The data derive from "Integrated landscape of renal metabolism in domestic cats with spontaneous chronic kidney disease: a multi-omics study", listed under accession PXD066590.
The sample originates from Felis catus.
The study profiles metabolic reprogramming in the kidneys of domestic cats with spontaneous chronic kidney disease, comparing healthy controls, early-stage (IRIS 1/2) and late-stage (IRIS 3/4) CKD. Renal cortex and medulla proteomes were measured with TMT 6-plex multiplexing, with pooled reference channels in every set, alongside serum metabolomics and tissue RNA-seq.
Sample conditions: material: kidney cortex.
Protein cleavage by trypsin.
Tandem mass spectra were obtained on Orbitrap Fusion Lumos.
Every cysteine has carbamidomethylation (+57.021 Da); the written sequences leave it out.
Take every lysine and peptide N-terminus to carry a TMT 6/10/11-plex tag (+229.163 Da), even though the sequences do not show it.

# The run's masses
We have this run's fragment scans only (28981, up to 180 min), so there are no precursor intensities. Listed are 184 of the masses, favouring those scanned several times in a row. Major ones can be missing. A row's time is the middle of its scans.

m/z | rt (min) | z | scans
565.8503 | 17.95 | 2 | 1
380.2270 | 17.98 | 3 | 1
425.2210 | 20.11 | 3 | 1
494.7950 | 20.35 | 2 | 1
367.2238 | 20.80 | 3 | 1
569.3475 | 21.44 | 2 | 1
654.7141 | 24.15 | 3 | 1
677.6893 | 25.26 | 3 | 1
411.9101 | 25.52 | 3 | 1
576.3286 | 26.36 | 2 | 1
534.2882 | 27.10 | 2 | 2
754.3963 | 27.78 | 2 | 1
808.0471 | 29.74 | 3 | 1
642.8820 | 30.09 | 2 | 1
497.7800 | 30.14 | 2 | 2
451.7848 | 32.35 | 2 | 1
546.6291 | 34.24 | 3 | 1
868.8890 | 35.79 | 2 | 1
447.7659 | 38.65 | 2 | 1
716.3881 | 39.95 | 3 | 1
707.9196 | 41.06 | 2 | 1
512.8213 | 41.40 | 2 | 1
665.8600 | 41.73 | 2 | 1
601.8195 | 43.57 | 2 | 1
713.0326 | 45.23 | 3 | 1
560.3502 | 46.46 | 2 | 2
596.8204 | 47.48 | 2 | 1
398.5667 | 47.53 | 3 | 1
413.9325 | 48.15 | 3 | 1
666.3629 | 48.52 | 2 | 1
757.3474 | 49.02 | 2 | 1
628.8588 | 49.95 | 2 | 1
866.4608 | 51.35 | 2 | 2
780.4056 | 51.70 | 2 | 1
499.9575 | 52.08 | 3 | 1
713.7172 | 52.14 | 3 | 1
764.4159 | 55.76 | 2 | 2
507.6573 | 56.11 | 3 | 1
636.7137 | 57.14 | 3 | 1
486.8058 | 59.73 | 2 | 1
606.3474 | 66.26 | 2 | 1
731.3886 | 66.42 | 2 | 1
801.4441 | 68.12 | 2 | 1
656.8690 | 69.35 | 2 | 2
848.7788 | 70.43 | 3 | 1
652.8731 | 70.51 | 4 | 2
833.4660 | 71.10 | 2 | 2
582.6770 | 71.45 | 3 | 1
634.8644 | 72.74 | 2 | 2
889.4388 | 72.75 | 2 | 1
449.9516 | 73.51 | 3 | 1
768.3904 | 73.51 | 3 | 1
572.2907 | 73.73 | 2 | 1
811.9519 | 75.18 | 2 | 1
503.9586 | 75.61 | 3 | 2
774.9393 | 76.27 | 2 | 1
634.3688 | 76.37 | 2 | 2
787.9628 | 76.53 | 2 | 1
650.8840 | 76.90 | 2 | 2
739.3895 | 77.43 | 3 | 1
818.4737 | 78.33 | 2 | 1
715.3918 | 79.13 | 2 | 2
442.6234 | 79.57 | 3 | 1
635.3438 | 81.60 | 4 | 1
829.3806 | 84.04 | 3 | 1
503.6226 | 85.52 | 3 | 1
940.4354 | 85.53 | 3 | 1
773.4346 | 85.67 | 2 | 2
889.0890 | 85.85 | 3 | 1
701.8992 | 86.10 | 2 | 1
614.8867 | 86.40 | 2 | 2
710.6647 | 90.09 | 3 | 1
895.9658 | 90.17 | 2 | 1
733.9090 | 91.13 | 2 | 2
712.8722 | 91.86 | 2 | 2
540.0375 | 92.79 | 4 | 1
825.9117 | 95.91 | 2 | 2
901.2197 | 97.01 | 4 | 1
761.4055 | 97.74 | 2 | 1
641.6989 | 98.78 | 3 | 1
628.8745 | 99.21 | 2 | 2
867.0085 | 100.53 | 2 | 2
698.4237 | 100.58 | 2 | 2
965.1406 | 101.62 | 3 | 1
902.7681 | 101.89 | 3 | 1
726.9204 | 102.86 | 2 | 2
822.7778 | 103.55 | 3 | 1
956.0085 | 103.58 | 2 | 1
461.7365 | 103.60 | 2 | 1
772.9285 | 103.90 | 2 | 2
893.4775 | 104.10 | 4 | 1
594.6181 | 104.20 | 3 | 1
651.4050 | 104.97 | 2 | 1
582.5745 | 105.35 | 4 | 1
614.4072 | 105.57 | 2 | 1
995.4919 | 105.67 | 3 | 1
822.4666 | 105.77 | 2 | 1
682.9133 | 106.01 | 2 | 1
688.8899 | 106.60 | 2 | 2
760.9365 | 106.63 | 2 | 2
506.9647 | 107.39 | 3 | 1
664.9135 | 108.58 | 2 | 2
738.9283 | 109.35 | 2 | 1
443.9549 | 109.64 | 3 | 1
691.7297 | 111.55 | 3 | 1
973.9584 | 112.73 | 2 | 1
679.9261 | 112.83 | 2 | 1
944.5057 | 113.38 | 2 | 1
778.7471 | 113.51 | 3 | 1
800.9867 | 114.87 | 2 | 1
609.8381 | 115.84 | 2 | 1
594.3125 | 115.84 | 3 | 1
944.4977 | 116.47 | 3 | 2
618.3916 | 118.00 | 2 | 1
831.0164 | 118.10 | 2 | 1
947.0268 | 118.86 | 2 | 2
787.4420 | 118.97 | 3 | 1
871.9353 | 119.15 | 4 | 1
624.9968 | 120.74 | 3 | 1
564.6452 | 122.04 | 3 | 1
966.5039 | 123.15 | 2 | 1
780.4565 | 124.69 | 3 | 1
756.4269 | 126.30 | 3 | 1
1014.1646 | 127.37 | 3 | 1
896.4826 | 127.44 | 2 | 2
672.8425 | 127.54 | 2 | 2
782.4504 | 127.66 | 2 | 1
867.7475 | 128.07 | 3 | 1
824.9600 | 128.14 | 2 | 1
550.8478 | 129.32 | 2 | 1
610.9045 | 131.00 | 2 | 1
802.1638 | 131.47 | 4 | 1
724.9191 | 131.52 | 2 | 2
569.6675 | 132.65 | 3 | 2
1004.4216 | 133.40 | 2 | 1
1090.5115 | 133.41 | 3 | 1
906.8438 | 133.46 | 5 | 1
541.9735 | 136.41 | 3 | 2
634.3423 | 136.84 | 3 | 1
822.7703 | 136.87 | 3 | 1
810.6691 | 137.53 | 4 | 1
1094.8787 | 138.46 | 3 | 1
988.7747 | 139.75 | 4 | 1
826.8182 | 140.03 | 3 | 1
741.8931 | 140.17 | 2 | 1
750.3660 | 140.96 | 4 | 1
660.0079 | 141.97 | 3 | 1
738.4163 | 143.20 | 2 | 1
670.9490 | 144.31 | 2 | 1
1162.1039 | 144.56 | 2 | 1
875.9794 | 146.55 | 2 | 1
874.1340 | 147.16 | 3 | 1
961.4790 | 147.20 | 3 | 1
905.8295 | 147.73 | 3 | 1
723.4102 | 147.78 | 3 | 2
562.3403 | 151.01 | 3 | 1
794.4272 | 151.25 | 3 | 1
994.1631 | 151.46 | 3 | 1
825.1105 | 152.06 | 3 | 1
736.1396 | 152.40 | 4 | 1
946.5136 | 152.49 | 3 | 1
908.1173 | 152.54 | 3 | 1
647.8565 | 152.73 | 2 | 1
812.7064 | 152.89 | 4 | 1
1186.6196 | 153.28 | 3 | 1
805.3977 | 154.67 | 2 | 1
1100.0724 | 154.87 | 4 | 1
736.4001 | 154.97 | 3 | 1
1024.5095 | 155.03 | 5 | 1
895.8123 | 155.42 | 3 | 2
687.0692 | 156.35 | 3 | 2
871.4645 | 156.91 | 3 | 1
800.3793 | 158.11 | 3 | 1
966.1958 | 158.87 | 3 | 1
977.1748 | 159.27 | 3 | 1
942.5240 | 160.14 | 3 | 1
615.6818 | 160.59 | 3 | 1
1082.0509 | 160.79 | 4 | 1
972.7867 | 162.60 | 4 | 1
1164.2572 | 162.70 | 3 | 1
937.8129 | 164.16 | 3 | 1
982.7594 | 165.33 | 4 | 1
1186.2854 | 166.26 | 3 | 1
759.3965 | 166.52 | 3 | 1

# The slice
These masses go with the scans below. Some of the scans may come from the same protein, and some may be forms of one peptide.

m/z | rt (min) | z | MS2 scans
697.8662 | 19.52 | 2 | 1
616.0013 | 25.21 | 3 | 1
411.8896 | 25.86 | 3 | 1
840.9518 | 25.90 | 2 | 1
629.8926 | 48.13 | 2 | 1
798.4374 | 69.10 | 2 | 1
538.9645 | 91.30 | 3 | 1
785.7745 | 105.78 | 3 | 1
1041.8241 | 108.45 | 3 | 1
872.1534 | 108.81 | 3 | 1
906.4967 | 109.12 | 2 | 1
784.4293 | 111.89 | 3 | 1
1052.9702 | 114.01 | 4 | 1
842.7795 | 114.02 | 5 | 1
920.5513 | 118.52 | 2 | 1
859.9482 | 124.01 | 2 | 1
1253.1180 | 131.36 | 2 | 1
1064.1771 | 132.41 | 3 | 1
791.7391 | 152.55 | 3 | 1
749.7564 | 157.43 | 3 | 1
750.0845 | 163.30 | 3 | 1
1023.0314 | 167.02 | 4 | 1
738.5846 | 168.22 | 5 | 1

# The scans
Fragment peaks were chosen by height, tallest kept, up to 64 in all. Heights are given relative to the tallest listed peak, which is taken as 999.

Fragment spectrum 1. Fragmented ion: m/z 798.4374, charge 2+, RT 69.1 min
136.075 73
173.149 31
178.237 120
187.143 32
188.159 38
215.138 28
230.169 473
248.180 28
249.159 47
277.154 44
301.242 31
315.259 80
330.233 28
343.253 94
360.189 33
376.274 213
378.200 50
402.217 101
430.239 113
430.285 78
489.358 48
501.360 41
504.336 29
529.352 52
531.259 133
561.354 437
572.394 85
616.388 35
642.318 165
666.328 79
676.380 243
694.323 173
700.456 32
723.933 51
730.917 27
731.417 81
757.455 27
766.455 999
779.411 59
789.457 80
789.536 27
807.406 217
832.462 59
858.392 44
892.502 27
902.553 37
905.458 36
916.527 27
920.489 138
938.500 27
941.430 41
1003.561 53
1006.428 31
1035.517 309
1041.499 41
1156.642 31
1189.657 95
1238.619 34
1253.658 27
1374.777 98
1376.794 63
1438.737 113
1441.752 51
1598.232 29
Possible sequences: not identified

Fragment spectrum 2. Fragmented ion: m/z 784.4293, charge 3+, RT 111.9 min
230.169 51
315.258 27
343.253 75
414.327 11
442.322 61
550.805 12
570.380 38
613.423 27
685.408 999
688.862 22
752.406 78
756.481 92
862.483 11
Possible sequences:
  REPGLGFNFELTEQQK: tentative, 60%
Protein: Medium-chain specific acyl-CoA dehydrogenase, mitochondrial (ALDH1A3, A0ABI7Y1A1), if the peptide is right
Marked peaks: 862.483 is y5 | 550.805 is b8(2+) | 688.862 is b10(2+) | 230.169 is intact tag

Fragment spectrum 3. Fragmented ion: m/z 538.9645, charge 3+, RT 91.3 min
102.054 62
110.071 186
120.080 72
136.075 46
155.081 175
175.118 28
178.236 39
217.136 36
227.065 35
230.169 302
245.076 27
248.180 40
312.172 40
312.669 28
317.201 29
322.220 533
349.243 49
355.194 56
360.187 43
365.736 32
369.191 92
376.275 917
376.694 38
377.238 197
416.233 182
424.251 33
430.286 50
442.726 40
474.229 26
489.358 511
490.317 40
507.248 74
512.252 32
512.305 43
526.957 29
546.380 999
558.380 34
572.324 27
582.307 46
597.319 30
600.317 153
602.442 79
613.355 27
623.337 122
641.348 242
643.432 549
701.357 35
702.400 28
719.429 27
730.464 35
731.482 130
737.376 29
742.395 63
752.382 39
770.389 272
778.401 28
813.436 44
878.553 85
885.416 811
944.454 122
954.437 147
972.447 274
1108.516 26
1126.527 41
Possible sequences:
  FYTEDSPGLK: firm, 99%
Protein: Protein transport protein Sec61 subunit beta (SEC61B, A0ABI7X578)
Marked peaks: 376.275 is y1 | 489.358 is y2 | 546.380 is y3 | 643.432 is y4 | 322.220 is y4(2+) | 730.464 is y5 | 365.736 is y5(2+) | 377.238 is b1 | 641.348 is b3 | 770.389 is b4 | 885.416 is b5 | 972.447 is b6 | 1126.527 is b8 | 623.337 is b3-H2O | 752.382 is b4-H2O | 954.437 is b6-H2O | 1108.516 is b8-H2O | 349.243 is a1 | 512.305 is a2 | 613.355 is a3 | 742.395 is a4 | 944.454 is a6 | 155.081 is internal-PG | 227.065 is internal-ED-H2O | 245.076 is internal-ED | 355.194 is internal-SPGL | 102.054 is immonium E | 120.080 is immonium F | 136.075 is immonium Y | 230.169 is intact tag
Probable co-eluting peptide: ADPSHFELLK/3 at m/z 538.98, with 416.233 is b2 | 600.317 is b4 | 602.442 is y3 | 731.482 is y4 | 737.376 is b5 | 878.553 is y5

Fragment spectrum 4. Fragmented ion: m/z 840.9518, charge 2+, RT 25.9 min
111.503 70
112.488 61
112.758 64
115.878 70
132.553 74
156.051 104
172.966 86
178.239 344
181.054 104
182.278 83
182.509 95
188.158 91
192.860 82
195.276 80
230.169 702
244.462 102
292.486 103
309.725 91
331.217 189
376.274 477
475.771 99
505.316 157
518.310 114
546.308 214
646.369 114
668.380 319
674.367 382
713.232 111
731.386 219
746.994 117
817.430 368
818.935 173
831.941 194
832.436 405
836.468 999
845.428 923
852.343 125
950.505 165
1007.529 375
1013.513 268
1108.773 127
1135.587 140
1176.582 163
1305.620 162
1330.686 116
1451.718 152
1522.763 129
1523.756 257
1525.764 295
Possible sequences:
  TNTQGNPAYEK: firm, 99%
Protein: Acyl-coenzyme A oxidase (ACOX2, A0ABI7YSE2)
Marked peaks: 376.274 is y1 | 505.316 is y2 | 668.380 is y3 | 836.468 is y5 | 950.505 is y6 | 1007.529 is y7 | 1135.587 is y8 | 331.217 is b1 | 546.308 is b3 | 674.367 is b4 | 731.386 is b5 | 845.428 is b6 | 1013.513 is b8 | 1176.582 is b9 | 1305.620 is b10 | 518.310 is a3 | 646.369 is a4 | 817.430 is a6 | 831.941 is prec-H2O(2+) | 832.436 is prec-NH3(2+) | 230.169 is intact tag

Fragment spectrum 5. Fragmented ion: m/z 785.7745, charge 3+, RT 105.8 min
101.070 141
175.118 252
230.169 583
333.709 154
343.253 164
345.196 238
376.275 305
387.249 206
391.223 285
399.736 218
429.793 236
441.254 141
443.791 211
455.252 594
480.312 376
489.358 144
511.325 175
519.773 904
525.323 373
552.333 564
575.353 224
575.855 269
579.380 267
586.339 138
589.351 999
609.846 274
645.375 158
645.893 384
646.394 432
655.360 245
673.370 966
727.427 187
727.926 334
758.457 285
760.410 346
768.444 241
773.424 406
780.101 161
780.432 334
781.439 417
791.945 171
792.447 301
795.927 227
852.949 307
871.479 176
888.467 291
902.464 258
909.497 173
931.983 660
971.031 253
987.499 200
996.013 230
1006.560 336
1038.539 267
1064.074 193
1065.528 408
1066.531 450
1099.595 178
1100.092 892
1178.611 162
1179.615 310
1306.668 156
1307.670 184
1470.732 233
Possible sequences:
  DAKIYQIYEGTAQIQR: firm, 99%
Protein: Medium-chain specific acyl-CoA dehydrogenase, mitochondrial (ALDH1A3, A0ABI7Y1A1)
Marked peaks: 175.118 is y1 | 773.424 is y7 | 902.464 is y8 | 1065.528 is y9 | 1178.611 is y10 | 1306.668 is y11 | 345.196 is b1 | 387.249 is b3(2+) | 443.791 is b4(2+) | 525.323 is b5(2+) | 589.351 is b6(2+) | 645.893 is b7(2+) | 727.427 is b8(2+) | 791.945 is b9(2+) | 780.101 is prec-NH3(3+) | 101.070 is immonium Q | 230.169 is intact tag | 646.394 is b7(2+) M+1 | 780.432 is prec-NH3(3+) M+1 | 792.447 is b9(2+) M+1 | 1066.531 is y9 M+1 | 1307.670 is y11 M+1

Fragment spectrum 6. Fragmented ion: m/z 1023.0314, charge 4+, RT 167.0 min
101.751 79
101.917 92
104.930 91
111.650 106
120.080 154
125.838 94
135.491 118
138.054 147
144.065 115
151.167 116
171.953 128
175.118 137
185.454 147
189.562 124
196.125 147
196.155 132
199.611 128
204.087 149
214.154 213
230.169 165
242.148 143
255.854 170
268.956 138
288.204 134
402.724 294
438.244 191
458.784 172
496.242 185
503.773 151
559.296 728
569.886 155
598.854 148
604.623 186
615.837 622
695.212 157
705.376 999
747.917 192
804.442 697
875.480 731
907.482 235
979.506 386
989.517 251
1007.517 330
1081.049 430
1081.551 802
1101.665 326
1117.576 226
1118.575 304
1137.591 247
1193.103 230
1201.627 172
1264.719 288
Possible sequences:
  AFAADVANQLATDAVQIFGGSGFNTEYPVEKLMR: good, 90%
Protein: Medium-chain specific acyl-CoA dehydrogenase, mitochondrial (ALDH1A3, A0ABI7Y1A1)
Marked peaks: 175.118 is y1 | 1101.665 is y7 | 1264.719 is y8 | 747.917 is y10(2+) | 1007.517 is y16(2+) | 1081.049 is y17(2+) | 1137.591 is y18(2+) | 1201.627 is y19(2+) | 705.376 is b5 | 804.442 is b6 | 875.480 is b7 | 989.517 is b8 | 1117.576 is b9 | 1193.103 is y19-NH3(2+) | 214.154 is internal-QL-CO | 242.148 is internal-QL | 120.080 is immonium F | 230.169 is intact tag | 1081.551 is y17(2+) M+1 | 1118.575 is b9 M+1

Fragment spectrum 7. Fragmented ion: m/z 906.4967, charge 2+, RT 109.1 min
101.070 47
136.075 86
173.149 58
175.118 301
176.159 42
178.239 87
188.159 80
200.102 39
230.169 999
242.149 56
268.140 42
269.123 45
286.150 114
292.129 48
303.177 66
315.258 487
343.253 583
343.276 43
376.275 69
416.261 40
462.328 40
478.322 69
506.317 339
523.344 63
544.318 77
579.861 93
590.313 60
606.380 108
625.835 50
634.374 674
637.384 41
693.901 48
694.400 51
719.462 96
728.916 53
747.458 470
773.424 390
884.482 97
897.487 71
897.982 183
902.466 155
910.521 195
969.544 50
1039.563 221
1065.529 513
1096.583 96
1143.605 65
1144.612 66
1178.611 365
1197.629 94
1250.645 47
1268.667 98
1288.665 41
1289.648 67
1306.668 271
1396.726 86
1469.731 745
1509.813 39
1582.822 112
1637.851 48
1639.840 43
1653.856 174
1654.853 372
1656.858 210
Compared with scan 5, the neutral mass is about 543.32 Da lighter. Shared peaks include scan 5's y1, y7, y8, y9, y10 and y11.
Possible sequences:
  IYQIYEGTAQIQR: firm, 99%
Protein: Medium-chain specific acyl-CoA dehydrogenase, mitochondrial (ALDH1A3, A0ABI7Y1A1)
Marked peaks: 175.118 is y1 | 303.177 is y2 | 416.261 is y3 | 544.318 is y4 | 773.424 is y7 | 902.466 is y8 | 1065.529 is y9 | 1178.611 is y10 | 1306.668 is y11 | 1469.731 is y12 | 343.253 is b1 | 506.317 is b2 | 634.374 is b3 | 747.458 is b4 | 910.521 is b5 | 1039.563 is b6 | 1096.583 is b7 | 1197.629 is b8 | 1268.667 is b9 | 1396.726 is b10 | 1509.813 is b11 | 286.150 is y2-NH3 | 1288.665 is y11-H2O | 1289.648 is y11-NH3 | 315.258 is a1 | 478.322 is a2 | 606.380 is a3 | 719.462 is a4 | 897.487 is prec-H2O(2+) | 897.982 is prec-NH3(2+) | 200.102 is internal-AQ | 242.149 is internal-QI | 292.129 is internal-YQ | 101.070 is immonium Q | 136.075 is immonium Y | 230.169 is intact tag

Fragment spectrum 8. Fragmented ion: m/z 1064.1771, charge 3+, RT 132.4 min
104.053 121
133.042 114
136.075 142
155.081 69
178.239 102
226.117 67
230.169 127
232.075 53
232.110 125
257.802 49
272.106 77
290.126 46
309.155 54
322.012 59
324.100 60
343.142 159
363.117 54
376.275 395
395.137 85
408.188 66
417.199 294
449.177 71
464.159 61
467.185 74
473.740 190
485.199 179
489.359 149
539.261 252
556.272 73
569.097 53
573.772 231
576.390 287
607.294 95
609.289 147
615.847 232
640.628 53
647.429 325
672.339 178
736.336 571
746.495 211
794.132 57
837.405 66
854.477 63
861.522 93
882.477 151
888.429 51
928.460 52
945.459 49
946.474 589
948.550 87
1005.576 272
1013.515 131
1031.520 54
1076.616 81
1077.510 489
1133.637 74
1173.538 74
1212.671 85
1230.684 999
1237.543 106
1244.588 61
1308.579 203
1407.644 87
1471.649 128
Possible sequences:
  M[+15.9949]TEEPLMCAYCVTEPGAGSDVASIK: firm, 99%
Protein: Medium-chain specific acyl-CoA dehydrogenase, mitochondrial (ALDH1A3, A0ABI7Y1A1)
Marked peaks: 376.275 is y1 | 489.359 is y2 | 576.390 is y3 | 647.429 is y4 | 746.495 is y5 | 861.522 is y6 | 948.550 is y7 | 1005.576 is y8 | 1076.616 is y9 | 1133.637 is y10 | 1230.684 is y11 | 615.847 is y11(2+) | 607.294 is b3 | 736.336 is b4 | 946.474 is b6 | 1077.510 is b7 | 1237.543 is b8 | 1308.579 is b9 | 1471.649 is b10 | 1212.671 is y11-H2O | 672.339 is b4-CH4SO | 882.477 is b6-CH4SO | 928.460 is b6-H2O | 1013.515 is b7-CH4SO | 1173.538 is b8-CH4SO | 1244.588 is b9-CH4SO | 1407.644 is b10-CH4SO | 155.081 is internal-PG | 226.117 is internal-PGA | 232.075 is internal-CA | 324.100 is internal-YC | 363.117 is internal-MCA | 395.137 is internal-CAY | 485.199 is internal-PGAGSD | 104.053 is immonium M | 133.042 is immonium C(cam) | 136.075 is immonium Y | 230.169 is intact tag

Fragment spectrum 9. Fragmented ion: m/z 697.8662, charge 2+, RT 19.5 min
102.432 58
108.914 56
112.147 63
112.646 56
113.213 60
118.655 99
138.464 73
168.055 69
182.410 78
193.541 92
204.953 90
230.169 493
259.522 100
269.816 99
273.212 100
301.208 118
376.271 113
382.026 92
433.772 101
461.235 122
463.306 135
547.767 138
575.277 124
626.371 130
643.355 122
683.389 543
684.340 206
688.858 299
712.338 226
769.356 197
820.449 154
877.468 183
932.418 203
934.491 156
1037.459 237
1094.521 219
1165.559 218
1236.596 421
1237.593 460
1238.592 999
Possible sequences:
  ACGGHGYSK: firm, 99%
Protein: Acyl-coenzyme A oxidase (ACOX2, A0ABI7YSE2)
Marked peaks: 376.271 is y1 | 463.306 is y2 | 626.371 is y3 | 683.389 is y4 | 820.449 is y5 | 877.468 is y6 | 934.491 is y7 | 1094.521 is y8 | 547.767 is y8(2+) | 301.208 is b1 | 461.235 is b2 | 575.277 is b4 | 712.338 is b5 | 769.356 is b6 | 932.418 is b7 | 273.212 is a1 | 684.340 is a5 | 688.858 is prec-H2O(2+) | 230.169 is intact tag

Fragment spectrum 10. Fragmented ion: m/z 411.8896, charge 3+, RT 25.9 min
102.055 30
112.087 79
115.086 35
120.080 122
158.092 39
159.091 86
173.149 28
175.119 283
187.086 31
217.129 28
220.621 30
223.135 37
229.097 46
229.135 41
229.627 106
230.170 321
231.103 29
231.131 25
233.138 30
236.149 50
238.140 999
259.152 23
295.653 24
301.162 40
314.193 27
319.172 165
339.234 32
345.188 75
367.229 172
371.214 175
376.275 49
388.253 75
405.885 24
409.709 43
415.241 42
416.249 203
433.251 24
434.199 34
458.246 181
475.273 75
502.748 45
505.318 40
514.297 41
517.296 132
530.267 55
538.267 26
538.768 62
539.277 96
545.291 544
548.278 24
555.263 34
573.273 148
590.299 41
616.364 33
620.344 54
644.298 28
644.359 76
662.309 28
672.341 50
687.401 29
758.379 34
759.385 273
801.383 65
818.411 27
Possible sequences:
  WEVDSGRR: firm, 99%
Protein: Medium-chain specific acyl-CoA dehydrogenase, mitochondrial (ALDH1A3, A0ABI7Y1A1)
Marked peaks: 175.119 is y1 | 475.273 is y4 | 238.140 is y4(2+) | 590.299 is y5 | 295.653 is y5(2+) | 345.188 is y6(2+) | 818.411 is y7 | 409.709 is y7(2+) | 416.249 is b1 | 545.291 is b2 | 644.359 is b3 | 759.385 is b4 | 158.092 is y1-NH3 | 314.193 is y2-NH3 | 371.214 is y3-NH3 | 458.246 is y4-NH3 | 229.135 is y4-H2O(2+) | 229.627 is y4-NH3(2+) | 573.273 is y5-NH3 | 672.341 is y6-NH3 | 801.383 is y7-NH3 | 388.253 is a1 | 517.296 is a2 | 616.364 is a3 | 405.885 is prec-H2O(3+) | 301.162 is internal-SGR | 102.055 is immonium E | 112.087 is immonium R-NH3 | 159.091 is immonium W | 230.170 is intact tag

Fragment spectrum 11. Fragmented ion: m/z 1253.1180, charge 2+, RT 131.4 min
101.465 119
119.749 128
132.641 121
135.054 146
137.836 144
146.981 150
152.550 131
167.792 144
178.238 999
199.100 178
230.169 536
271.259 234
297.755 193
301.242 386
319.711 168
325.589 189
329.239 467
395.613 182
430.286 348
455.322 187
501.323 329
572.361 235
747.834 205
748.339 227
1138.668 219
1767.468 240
Possible sequences:
  VTAACTYEGDNTVLYLQMAR: tentative, 60%
Protein: Acyl-coenzyme A oxidase (ACOX2, A0ABI7YSE2), if the peptide is right
Marked peaks: 329.239 is b1 | 430.286 is b2 | 501.323 is b3 | 572.361 is b4 | 301.242 is a1 | 230.169 is intact tag

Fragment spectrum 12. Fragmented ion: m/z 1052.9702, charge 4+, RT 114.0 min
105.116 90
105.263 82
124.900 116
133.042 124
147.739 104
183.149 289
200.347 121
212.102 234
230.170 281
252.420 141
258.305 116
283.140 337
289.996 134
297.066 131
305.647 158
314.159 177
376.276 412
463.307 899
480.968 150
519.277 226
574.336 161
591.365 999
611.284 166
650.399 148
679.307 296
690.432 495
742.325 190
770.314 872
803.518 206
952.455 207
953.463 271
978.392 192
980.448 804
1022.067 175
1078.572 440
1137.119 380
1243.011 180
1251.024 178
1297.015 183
Possible sequences:
  YGCCPIPNAVCCSDHLHCCPQDTVCDLVQSK: good, 90%
Protein: G-protein coupled receptors family 2 profile 1 domain-containing protein (GRN, A0ABI7ZKN1)
Marked peaks: 376.276 is y1 | 463.307 is y2 | 591.365 is y3 | 690.432 is y4 | 803.518 is y5 | 1078.572 is y7 | 770.314 is b4 | 980.448 is b6 | 574.336 is y3-NH3 | 952.455 is a6 | 212.102 is internal-PN | 283.140 is internal-PNA | 133.042 is immonium C(cam) | 230.170 is intact tag

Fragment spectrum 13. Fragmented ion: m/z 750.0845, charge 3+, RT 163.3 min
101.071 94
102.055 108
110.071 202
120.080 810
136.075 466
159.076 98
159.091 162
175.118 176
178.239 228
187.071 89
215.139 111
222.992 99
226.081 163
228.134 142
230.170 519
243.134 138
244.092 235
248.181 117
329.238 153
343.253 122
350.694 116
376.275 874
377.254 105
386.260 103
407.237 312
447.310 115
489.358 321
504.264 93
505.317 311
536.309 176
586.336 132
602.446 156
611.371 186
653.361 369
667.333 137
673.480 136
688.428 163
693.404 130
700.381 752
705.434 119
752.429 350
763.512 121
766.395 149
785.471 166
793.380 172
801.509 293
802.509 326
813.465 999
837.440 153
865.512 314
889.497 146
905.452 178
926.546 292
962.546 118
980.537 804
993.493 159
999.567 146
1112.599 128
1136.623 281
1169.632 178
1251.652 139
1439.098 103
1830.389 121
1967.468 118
Possible sequences:
  VQENLLAN[+0.9840]GVDLVTYITR: firm, 99%
Protein: V-type proton ATPase subunit C (ATP6V1C1, A0ABI7Y5Y2)
Marked peaks: 175.118 is y1 | 653.361 is y5 | 752.429 is y6 | 865.512 is y7 | 980.537 is y8 | 1136.623 is y10 | 1251.652 is y11 | 329.238 is b1 | 586.336 is b3 | 700.381 is b4 | 813.465 is b5 | 926.546 is b6 | 1112.599 is b8 | 1169.632 is b9 | 785.471 is a5 | 244.092 is internal-AN[+0.9840]G | 101.071 is immonium Q | 102.055 is immonium E | 136.075 is immonium Y | 230.170 is intact tag

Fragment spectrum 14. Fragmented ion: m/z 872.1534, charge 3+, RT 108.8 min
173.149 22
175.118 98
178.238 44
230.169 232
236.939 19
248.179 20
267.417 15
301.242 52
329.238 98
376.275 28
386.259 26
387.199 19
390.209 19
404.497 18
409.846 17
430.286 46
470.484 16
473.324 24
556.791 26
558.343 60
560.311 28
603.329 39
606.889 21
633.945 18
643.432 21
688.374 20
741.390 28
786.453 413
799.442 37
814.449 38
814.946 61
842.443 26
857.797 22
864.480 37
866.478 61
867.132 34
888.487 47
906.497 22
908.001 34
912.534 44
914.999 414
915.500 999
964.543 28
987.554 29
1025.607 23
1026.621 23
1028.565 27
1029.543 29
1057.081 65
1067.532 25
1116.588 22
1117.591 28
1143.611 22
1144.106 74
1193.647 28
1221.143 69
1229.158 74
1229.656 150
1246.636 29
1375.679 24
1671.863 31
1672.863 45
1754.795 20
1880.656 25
Possible sequences:
  VTQLDPKEEEVSLQGINTR: firm, 99%
Protein: Wiskott-Aldrich syndrome protein family member (WASF2, A0ABI8ANI2)
Marked peaks: 175.118 is y1 | 390.209 is y3 | 560.311 is y5 | 688.374 is y6 | 888.487 is y8 | 987.554 is y9 | 1116.588 is y10 | 866.478 is y13(2+) | 914.999 is y14(2+) | 1143.611 is y18(2+) | 329.238 is b1 | 430.286 is b2 | 558.343 is b3 | 786.453 is b5 | 814.449 is b10(2+) | 301.242 is a1 | 842.443 is internal-PKEEE | 230.169 is intact tag | 814.946 is b10(2+) M+1 | 1117.591 is y10 M+1

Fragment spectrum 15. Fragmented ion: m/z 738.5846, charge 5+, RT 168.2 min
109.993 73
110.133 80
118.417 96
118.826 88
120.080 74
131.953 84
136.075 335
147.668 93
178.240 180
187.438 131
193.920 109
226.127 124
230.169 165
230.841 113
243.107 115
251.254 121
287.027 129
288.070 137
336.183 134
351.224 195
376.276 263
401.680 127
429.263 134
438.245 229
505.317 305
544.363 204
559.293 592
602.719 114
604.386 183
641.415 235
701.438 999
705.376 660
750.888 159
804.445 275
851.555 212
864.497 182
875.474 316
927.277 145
Relative to scan 6, this peptide measures about 400.21 Da lighter. The peaks in common include that scan's b5, b6 and b7. Moved by the same mass: scan 6's y8 to 864.497 (y5 here).
Possible sequences:
  AFAADVANQLATDAVQIFGGSGFNTEYPVEK: good, 90%
Protein: Medium-chain specific acyl-CoA dehydrogenase, mitochondrial (ALDH1A3, A0ABI7Y1A1)
Marked peaks: 376.276 is y1 | 505.317 is y2 | 604.386 is y3 | 701.438 is y4 | 351.224 is y4(2+) | 864.497 is y5 | 705.376 is b5 | 804.445 is b6 | 875.474 is b7 | 243.107 is internal-NQ | 120.080 is immonium F | 136.075 is immonium Y | 230.169 is intact tag

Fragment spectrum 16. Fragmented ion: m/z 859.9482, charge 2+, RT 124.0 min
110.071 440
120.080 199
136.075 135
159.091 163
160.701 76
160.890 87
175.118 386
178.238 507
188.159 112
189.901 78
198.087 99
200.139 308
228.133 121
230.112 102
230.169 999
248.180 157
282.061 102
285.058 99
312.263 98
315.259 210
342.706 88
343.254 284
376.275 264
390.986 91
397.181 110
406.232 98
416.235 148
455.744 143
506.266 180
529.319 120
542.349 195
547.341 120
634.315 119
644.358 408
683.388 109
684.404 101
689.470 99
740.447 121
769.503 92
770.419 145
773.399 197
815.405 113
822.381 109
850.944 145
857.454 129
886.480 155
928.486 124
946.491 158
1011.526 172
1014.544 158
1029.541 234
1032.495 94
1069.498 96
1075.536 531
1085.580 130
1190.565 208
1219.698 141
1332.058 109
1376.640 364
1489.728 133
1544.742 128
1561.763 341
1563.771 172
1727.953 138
Possible sequences:
  LWDELQATTQER: firm, 99%
Protein: Spectrin beta chain (SPTB, A0ABI8ABE0)
Marked peaks: 175.118 is y1 | 634.315 is y5 | 946.491 is y8 | 1075.536 is y9 | 1190.565 is y10 | 1376.640 is y11 | 343.254 is b1 | 644.358 is b3 | 773.399 is b4 | 886.480 is b5 | 1014.544 is b6 | 1085.580 is b7 | 815.405 is y7-H2O | 928.486 is y8-H2O | 315.259 is a1 | 850.944 is prec-H2O(2+) | 159.091 is immonium W | 230.169 is intact tag

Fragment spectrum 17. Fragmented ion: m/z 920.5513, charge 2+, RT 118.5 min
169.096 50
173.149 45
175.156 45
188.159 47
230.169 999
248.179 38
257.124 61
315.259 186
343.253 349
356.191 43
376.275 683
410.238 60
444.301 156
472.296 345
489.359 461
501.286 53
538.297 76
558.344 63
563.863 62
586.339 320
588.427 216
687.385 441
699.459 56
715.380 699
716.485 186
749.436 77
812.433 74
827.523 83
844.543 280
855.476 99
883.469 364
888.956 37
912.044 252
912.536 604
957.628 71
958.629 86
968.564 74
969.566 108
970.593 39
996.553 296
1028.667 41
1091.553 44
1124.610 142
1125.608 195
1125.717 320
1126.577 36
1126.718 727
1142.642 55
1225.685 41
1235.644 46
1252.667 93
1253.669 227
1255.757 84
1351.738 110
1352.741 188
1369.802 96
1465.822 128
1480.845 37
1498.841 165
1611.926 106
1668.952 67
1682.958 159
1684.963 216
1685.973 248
Possible sequences:
  LENEPAIQQVLK: firm, 99%
Protein: Acyl-coenzyme A oxidase (ACOX2, A0ABI7YSE2)
Marked peaks: 376.275 is y1 | 489.359 is y2 | 588.427 is y3 | 716.485 is y4 | 844.543 is y5 | 957.628 is y6 | 1028.667 is y7 | 1125.717 is y8 | 343.253 is b1 | 472.296 is b2 | 586.339 is b3 | 715.380 is b4 | 812.433 is b5 | 883.469 is b6 | 996.553 is b7 | 1124.610 is b8 | 1252.667 is b9 | 1351.738 is b10 | 699.459 is y4-NH3 | 827.523 is y5-NH3 | 1235.644 is b9-NH3 | 315.259 is a1 | 444.301 is a2 | 558.344 is a3 | 687.385 is a4 | 855.476 is a6 | 968.564 is a7 | 912.044 is prec-NH3(2+) | 169.096 is internal-PA | 257.124 is internal-QQ | 356.191 is internal-QQV | 410.238 is internal-PAIQ | 538.297 is internal-PAIQQ | 230.169 is intact tag | 958.629 is y6 M+1 | 1125.608 is b8 M+1

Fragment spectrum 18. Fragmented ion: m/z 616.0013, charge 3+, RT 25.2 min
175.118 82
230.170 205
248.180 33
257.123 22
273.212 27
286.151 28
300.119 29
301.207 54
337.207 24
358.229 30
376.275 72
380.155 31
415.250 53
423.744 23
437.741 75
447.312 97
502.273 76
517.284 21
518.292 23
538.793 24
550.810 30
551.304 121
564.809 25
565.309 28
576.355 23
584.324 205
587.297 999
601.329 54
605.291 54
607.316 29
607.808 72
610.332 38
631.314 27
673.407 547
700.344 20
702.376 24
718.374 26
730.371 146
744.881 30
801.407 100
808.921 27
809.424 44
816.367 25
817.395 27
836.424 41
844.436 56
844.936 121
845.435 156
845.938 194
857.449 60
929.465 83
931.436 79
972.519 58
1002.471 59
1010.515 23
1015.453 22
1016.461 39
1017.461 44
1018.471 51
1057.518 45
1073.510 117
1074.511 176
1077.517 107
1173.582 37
Possible sequences:
  QSCLRPSDPEAK: firm, 99%
Protein: Acyl-coenzyme A oxidase (ACOX2, A0ABI7YSE2)
Marked peaks: 376.275 is y1 | 447.312 is y2 | 576.355 is y3 | 673.407 is y4 | 337.207 is y4(2+) | 972.519 is y7 | 564.809 is y8(2+) | 744.881 is y11(2+) | 358.229 is b1 | 605.291 is b3 | 718.374 is b4 | 437.741 is b5(2+) | 1173.582 is b8 | 587.297 is b8(2+) | 700.344 is b10(2+) | 857.449 is b5-NH3 | 300.119 is internal-PSD | 230.170 is intact tag | 565.309 is y8(2+) M+1

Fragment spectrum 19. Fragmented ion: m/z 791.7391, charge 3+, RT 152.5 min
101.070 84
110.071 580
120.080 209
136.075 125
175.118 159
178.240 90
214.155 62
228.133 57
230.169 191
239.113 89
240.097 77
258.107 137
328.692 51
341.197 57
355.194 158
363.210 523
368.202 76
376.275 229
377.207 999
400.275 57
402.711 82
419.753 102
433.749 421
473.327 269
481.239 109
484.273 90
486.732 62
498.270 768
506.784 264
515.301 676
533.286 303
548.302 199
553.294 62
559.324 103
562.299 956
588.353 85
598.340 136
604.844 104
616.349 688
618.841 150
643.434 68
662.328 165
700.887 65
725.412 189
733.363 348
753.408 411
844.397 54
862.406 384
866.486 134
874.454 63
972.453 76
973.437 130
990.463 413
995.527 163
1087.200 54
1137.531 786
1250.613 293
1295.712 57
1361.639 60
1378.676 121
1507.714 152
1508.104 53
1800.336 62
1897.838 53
Possible sequences:
  GLDTHLEQIFQEAEGMVAR: firm, 99%
Protein: Spectrin beta chain (SPTB, A0ABI8ABE0)
Marked peaks: 175.118 is y1 | 533.286 is y5 | 662.328 is y6 | 733.363 is y7 | 862.406 is y8 | 990.463 is y9 | 1137.531 is y10 | 1250.613 is y11 | 1378.676 is y12 | 1507.714 is y13 | 400.275 is b2 | 515.301 is b3 | 616.349 is b4 | 753.408 is b5 | 377.207 is b5(2+) | 866.486 is b6 | 433.749 is b6(2+) | 995.527 is b7 | 498.270 is b7(2+) | 562.299 is b8(2+) | 618.841 is b9(2+) | 844.397 is y8-H2O | 972.453 is y9-H2O | 973.437 is y9-NH3 | 486.732 is y9-H2O(2+) | 1361.639 is y12-NH3 | 598.340 is b4-H2O | 368.202 is b5-H2O(2+) | 553.294 is b8-H2O(2+) | 588.353 is a4 | 725.412 is a5 | 239.113 is internal-TH | 240.097 is internal-EQ-H2O | 258.107 is internal-EQ | 481.239 is internal-THLE | 484.273 is internal-LEQI | 101.070 is immonium Q | 110.071 is immonium H | 120.080 is immonium F | 230.169 is intact tag

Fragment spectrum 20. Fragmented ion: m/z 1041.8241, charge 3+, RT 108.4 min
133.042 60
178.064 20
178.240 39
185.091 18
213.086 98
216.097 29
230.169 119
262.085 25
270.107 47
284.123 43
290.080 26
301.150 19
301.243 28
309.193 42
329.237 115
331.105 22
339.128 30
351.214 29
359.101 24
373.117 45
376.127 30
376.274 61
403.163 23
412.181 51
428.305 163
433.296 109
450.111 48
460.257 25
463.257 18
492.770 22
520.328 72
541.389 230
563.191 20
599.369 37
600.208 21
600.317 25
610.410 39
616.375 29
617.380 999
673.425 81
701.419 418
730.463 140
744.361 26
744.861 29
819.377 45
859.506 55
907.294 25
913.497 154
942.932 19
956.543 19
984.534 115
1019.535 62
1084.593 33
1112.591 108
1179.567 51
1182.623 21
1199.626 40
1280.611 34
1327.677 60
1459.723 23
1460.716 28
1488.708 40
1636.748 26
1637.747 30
Possible sequences:
  VVLCPDAQSQCPDGSTCCELPSGK: firm, 99%
Protein: G-protein coupled receptors family 2 profile 1 domain-containing protein (GRN, A0ABI7ZKN1)
Marked peaks: 376.274 is y1 | 433.296 is y2 | 520.328 is y3 | 617.380 is y4 | 309.193 is y4(2+) | 730.463 is y5 | 859.506 is y6 | 1019.535 is y7 | 1179.567 is y8 | 1280.611 is y9 | 1636.748 is y13 | 329.237 is b1 | 428.305 is b2 | 541.389 is b3 | 701.419 is b4 | 913.497 is b6 | 984.534 is b7 | 1112.591 is b8 | 1199.626 is b9 | 1327.677 is b10 | 599.369 is y4-H2O | 301.243 is a1 | 673.425 is a4 | 956.543 is a7 | 1084.593 is a8 | 185.091 is internal-PS | 213.086 is internal-PD | 216.097 is internal-QS | 262.085 is internal-TC | 270.107 is internal-PDG | 284.123 is internal-PDA | 290.080 is internal-CE | 373.117 is internal-CPD | 376.127 is internal-SQC | 403.163 is internal-CEL | 412.181 is internal-PDAQ | 450.111 is internal-CCE | 563.191 is internal-CCEL | 133.042 is immonium C(cam) | 230.169 is intact tag | 1637.747 is y13 M+1

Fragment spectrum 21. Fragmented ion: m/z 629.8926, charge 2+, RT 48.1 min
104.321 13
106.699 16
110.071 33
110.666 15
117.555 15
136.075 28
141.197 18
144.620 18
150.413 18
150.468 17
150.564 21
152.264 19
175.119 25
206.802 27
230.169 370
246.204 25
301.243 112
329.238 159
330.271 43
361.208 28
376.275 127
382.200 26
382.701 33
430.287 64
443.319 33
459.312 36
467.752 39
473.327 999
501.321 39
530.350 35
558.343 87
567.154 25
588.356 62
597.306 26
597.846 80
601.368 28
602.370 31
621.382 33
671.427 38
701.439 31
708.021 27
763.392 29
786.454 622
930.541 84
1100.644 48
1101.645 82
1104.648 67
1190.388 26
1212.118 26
Relative to scan 14, this peptide measures about 1355.67 Da lighter. Recurring here: scan 14's b1, b2, b3 and b5.
Possible sequences:
  VTQLDPK: firm, 99%
Protein: Wiskott-Aldrich syndrome protein family member (WASF2, A0ABI8ANI2)
Marked peaks: 376.275 is y1 | 473.327 is y2 | 588.356 is y3 | 701.439 is y4 | 930.541 is y6 | 329.238 is b1 | 430.287 is b2 | 558.343 is b3 | 671.427 is b4 | 786.454 is b5 | 301.243 is a1 | 530.350 is a3 | 621.382 is prec-NH3(2+) | 230.169 is intact tag

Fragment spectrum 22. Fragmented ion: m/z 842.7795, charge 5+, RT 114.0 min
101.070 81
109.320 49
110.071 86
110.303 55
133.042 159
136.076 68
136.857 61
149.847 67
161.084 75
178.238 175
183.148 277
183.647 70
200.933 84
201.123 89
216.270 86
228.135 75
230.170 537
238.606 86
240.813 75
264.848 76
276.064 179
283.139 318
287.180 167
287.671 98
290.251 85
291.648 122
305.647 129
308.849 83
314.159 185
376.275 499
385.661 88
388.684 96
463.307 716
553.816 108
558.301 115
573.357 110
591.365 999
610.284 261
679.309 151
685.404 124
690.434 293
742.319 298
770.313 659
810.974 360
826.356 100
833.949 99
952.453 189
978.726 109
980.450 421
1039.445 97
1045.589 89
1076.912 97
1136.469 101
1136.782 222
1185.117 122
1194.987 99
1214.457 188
Possible sequences:
  YGCCPIPNAVCCSDHLHCCPQDTVCDLVQSK isolated at M+1: tentative, 60%
Protein: G-protein coupled receptors family 2 profile 1 domain-containing protein (GRN, A0ABI7ZKN1), if the peptide is right
Marked peaks: 376.275 is y1 | 463.307 is y2 | 591.365 is y3 | 690.434 is y4 | 610.284 is b3 | 770.313 is b4 | 980.450 is b6 | 573.357 is y3-H2O | 287.180 is y3-H2O(2+) | 287.671 is y3-NH3(2+) | 742.319 is a4 | 952.453 is a6 | 201.123 is internal-TV | 228.135 is internal-VQ | 276.064 is internal-CD | 283.139 is internal-PNA | 101.070 is immonium Q | 110.071 is immonium H | 133.042 is immonium C(cam) | 136.076 is immonium Y | 230.170 is intact tag

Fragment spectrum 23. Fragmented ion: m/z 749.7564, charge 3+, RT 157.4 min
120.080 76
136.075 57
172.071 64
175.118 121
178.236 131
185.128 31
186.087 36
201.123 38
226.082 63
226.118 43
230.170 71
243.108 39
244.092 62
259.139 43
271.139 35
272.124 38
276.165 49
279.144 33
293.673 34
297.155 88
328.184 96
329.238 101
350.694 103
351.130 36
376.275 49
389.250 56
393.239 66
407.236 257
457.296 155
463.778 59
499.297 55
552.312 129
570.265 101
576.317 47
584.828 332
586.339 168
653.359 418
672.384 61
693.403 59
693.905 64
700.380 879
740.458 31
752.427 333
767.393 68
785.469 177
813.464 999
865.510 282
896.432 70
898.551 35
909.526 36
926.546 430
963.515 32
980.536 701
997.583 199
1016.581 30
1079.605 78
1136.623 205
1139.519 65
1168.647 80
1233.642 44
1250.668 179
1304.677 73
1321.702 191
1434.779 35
Against scan 13, this peptide measures about 0.98 Da lighter. Shared peaks include that scan's b5, b6, y1, y5, y6, y7, y8 and y10. Moved by the same mass: that scan's b9 to 1168.647, y11 to 1250.668.
Possible sequences:
  VQENLLANGVDLVTYITR: firm, 99%
Protein: V-type proton ATPase subunit C (ATP6V1C1, A0ABI7Y5Y2)
Marked peaks: 175.118 is y1 | 276.165 is y2 | 389.250 is y3 | 552.312 is y4 | 653.359 is y5 | 752.427 is y6 | 865.510 is y7 | 980.536 is y8 | 1079.605 is y9 | 1136.623 is y10 | 1250.668 is y11 | 1321.702 is y12 | 1434.779 is y13 | 329.238 is b1 | 457.296 is b2 | 586.339 is b3 | 700.380 is b4 | 813.464 is b5 | 926.546 is b6 | 997.583 is b7 | 1168.647 is b9 | 259.139 is y2-NH3 | 963.515 is y8-NH3 | 1233.642 is y11-NH3 | 1304.677 is y12-NH3 | 909.526 is b6-NH3 | 672.384 is a4 | 785.469 is a5 | 898.551 is a6 | 172.071 is internal-NG | 185.128 is internal-LA | 186.087 is internal-AN | 201.123 is internal-VT | 226.082 is internal-EN-H2O | 243.108 is internal-ANG | 244.092 is internal-EN | 271.139 is internal-NGV | 272.124 is internal-GVD | 328.184 is internal-VDL | 136.075 is immonium Y | 230.170 is intact tag

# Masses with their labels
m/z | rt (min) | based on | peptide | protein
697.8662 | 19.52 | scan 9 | ACGGHGYSK | ACOX2
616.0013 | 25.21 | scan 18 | QSCLRPSDPEAK | ACOX2
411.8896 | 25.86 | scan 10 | WEVDSGRR | ALDH1A3
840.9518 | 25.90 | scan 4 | TNTQGNPAYEK | ACOX2
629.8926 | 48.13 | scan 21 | VTQLDPK | WASF2
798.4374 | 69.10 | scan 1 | unassigned | -
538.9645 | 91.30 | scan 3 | FYTEDSPGLK | SEC61B
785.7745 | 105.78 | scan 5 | DAKIYQIYEGTAQIQR | ALDH1A3
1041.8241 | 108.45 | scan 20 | VVLCPDAQSQCPDGSTCCELPSGK | GRN
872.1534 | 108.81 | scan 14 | VTQLDPKEEEVSLQGINTR | WASF2
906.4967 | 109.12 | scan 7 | IYQIYEGTAQIQR | ALDH1A3
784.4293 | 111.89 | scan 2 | REPGLGFNFELTEQQK (uncertain) | ALDH1A3, if the peptide is right
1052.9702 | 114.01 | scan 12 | YGCCPIPNAVCCSDHLHCCPQDTVCDLVQSK | GRN
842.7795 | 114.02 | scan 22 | YGCCPIPNAVCCSDHLHCCPQDTVCDLVQSK isolated at M+1 (uncertain) | GRN, if the peptide is right
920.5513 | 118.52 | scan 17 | LENEPAIQQVLK | ACOX2
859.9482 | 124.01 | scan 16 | LWDELQATTQER | SPTB
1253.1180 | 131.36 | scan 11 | VTAACTYEGDNTVLYLQMAR (uncertain) | ACOX2, if the peptide is right
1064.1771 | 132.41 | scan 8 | M[+15.9949]TEEPLMCAYCVTEPGAGSDVASIK | ALDH1A3
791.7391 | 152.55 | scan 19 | GLDTHLEQIFQEAEGMVAR | SPTB
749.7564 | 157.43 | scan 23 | VQENLLANGVDLVTYITR | ATP6V1C1
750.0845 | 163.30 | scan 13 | VQENLLAN[+0.9840]GVDLVTYITR | ATP6V1C1
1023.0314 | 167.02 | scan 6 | AFAADVANQLATDAVQIFGGSGFNTEYPVEKLMR | ALDH1A3
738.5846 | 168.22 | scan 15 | AFAADVANQLATDAVQIFGGSGFNTEYPVEK | ALDH1A3

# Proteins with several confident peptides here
- Scans 4, 9, 17 and 18: 4 peptides of Acyl-coenzyme A oxidase (ACOX2, A0ABI7YSE2). These scans cover residues 325-336, 411-419, 562-573 and 658-668 of its 681 residues. Scan 11 may belong here too.
- Scans 5, 6, 7, 8, 10 and 15: 6 peptides of Medium-chain specific acyl-CoA dehydrogenase, mitochondrial (ALDH1A3, A0ABI7Y1A1). These scans cover residues 209-233, 402-409 and 419-468 of its 481 residues. Scan 2 may belong here too.
- Scans 12 and 20: 2 peptides of G-protein coupled receptors family 2 profile 1 domain-containing protein (GRN, A0ABI7ZKN1). These scans cover residues 280-334 of its 667 residues. Scan 22 may belong here too.
- Scans 14 and 21: 2 peptides of Wiskott-Aldrich syndrome protein family member (WASF2, A0ABI8ANI2). These scans cover residues 79-97 of its 498 residues.
- Scans 16 and 19: 2 peptides of Spectrin beta chain (SPTB, A0ABI8ABE0). These scans cover residues 688-706 and 1360-1371 of its 2326 residues.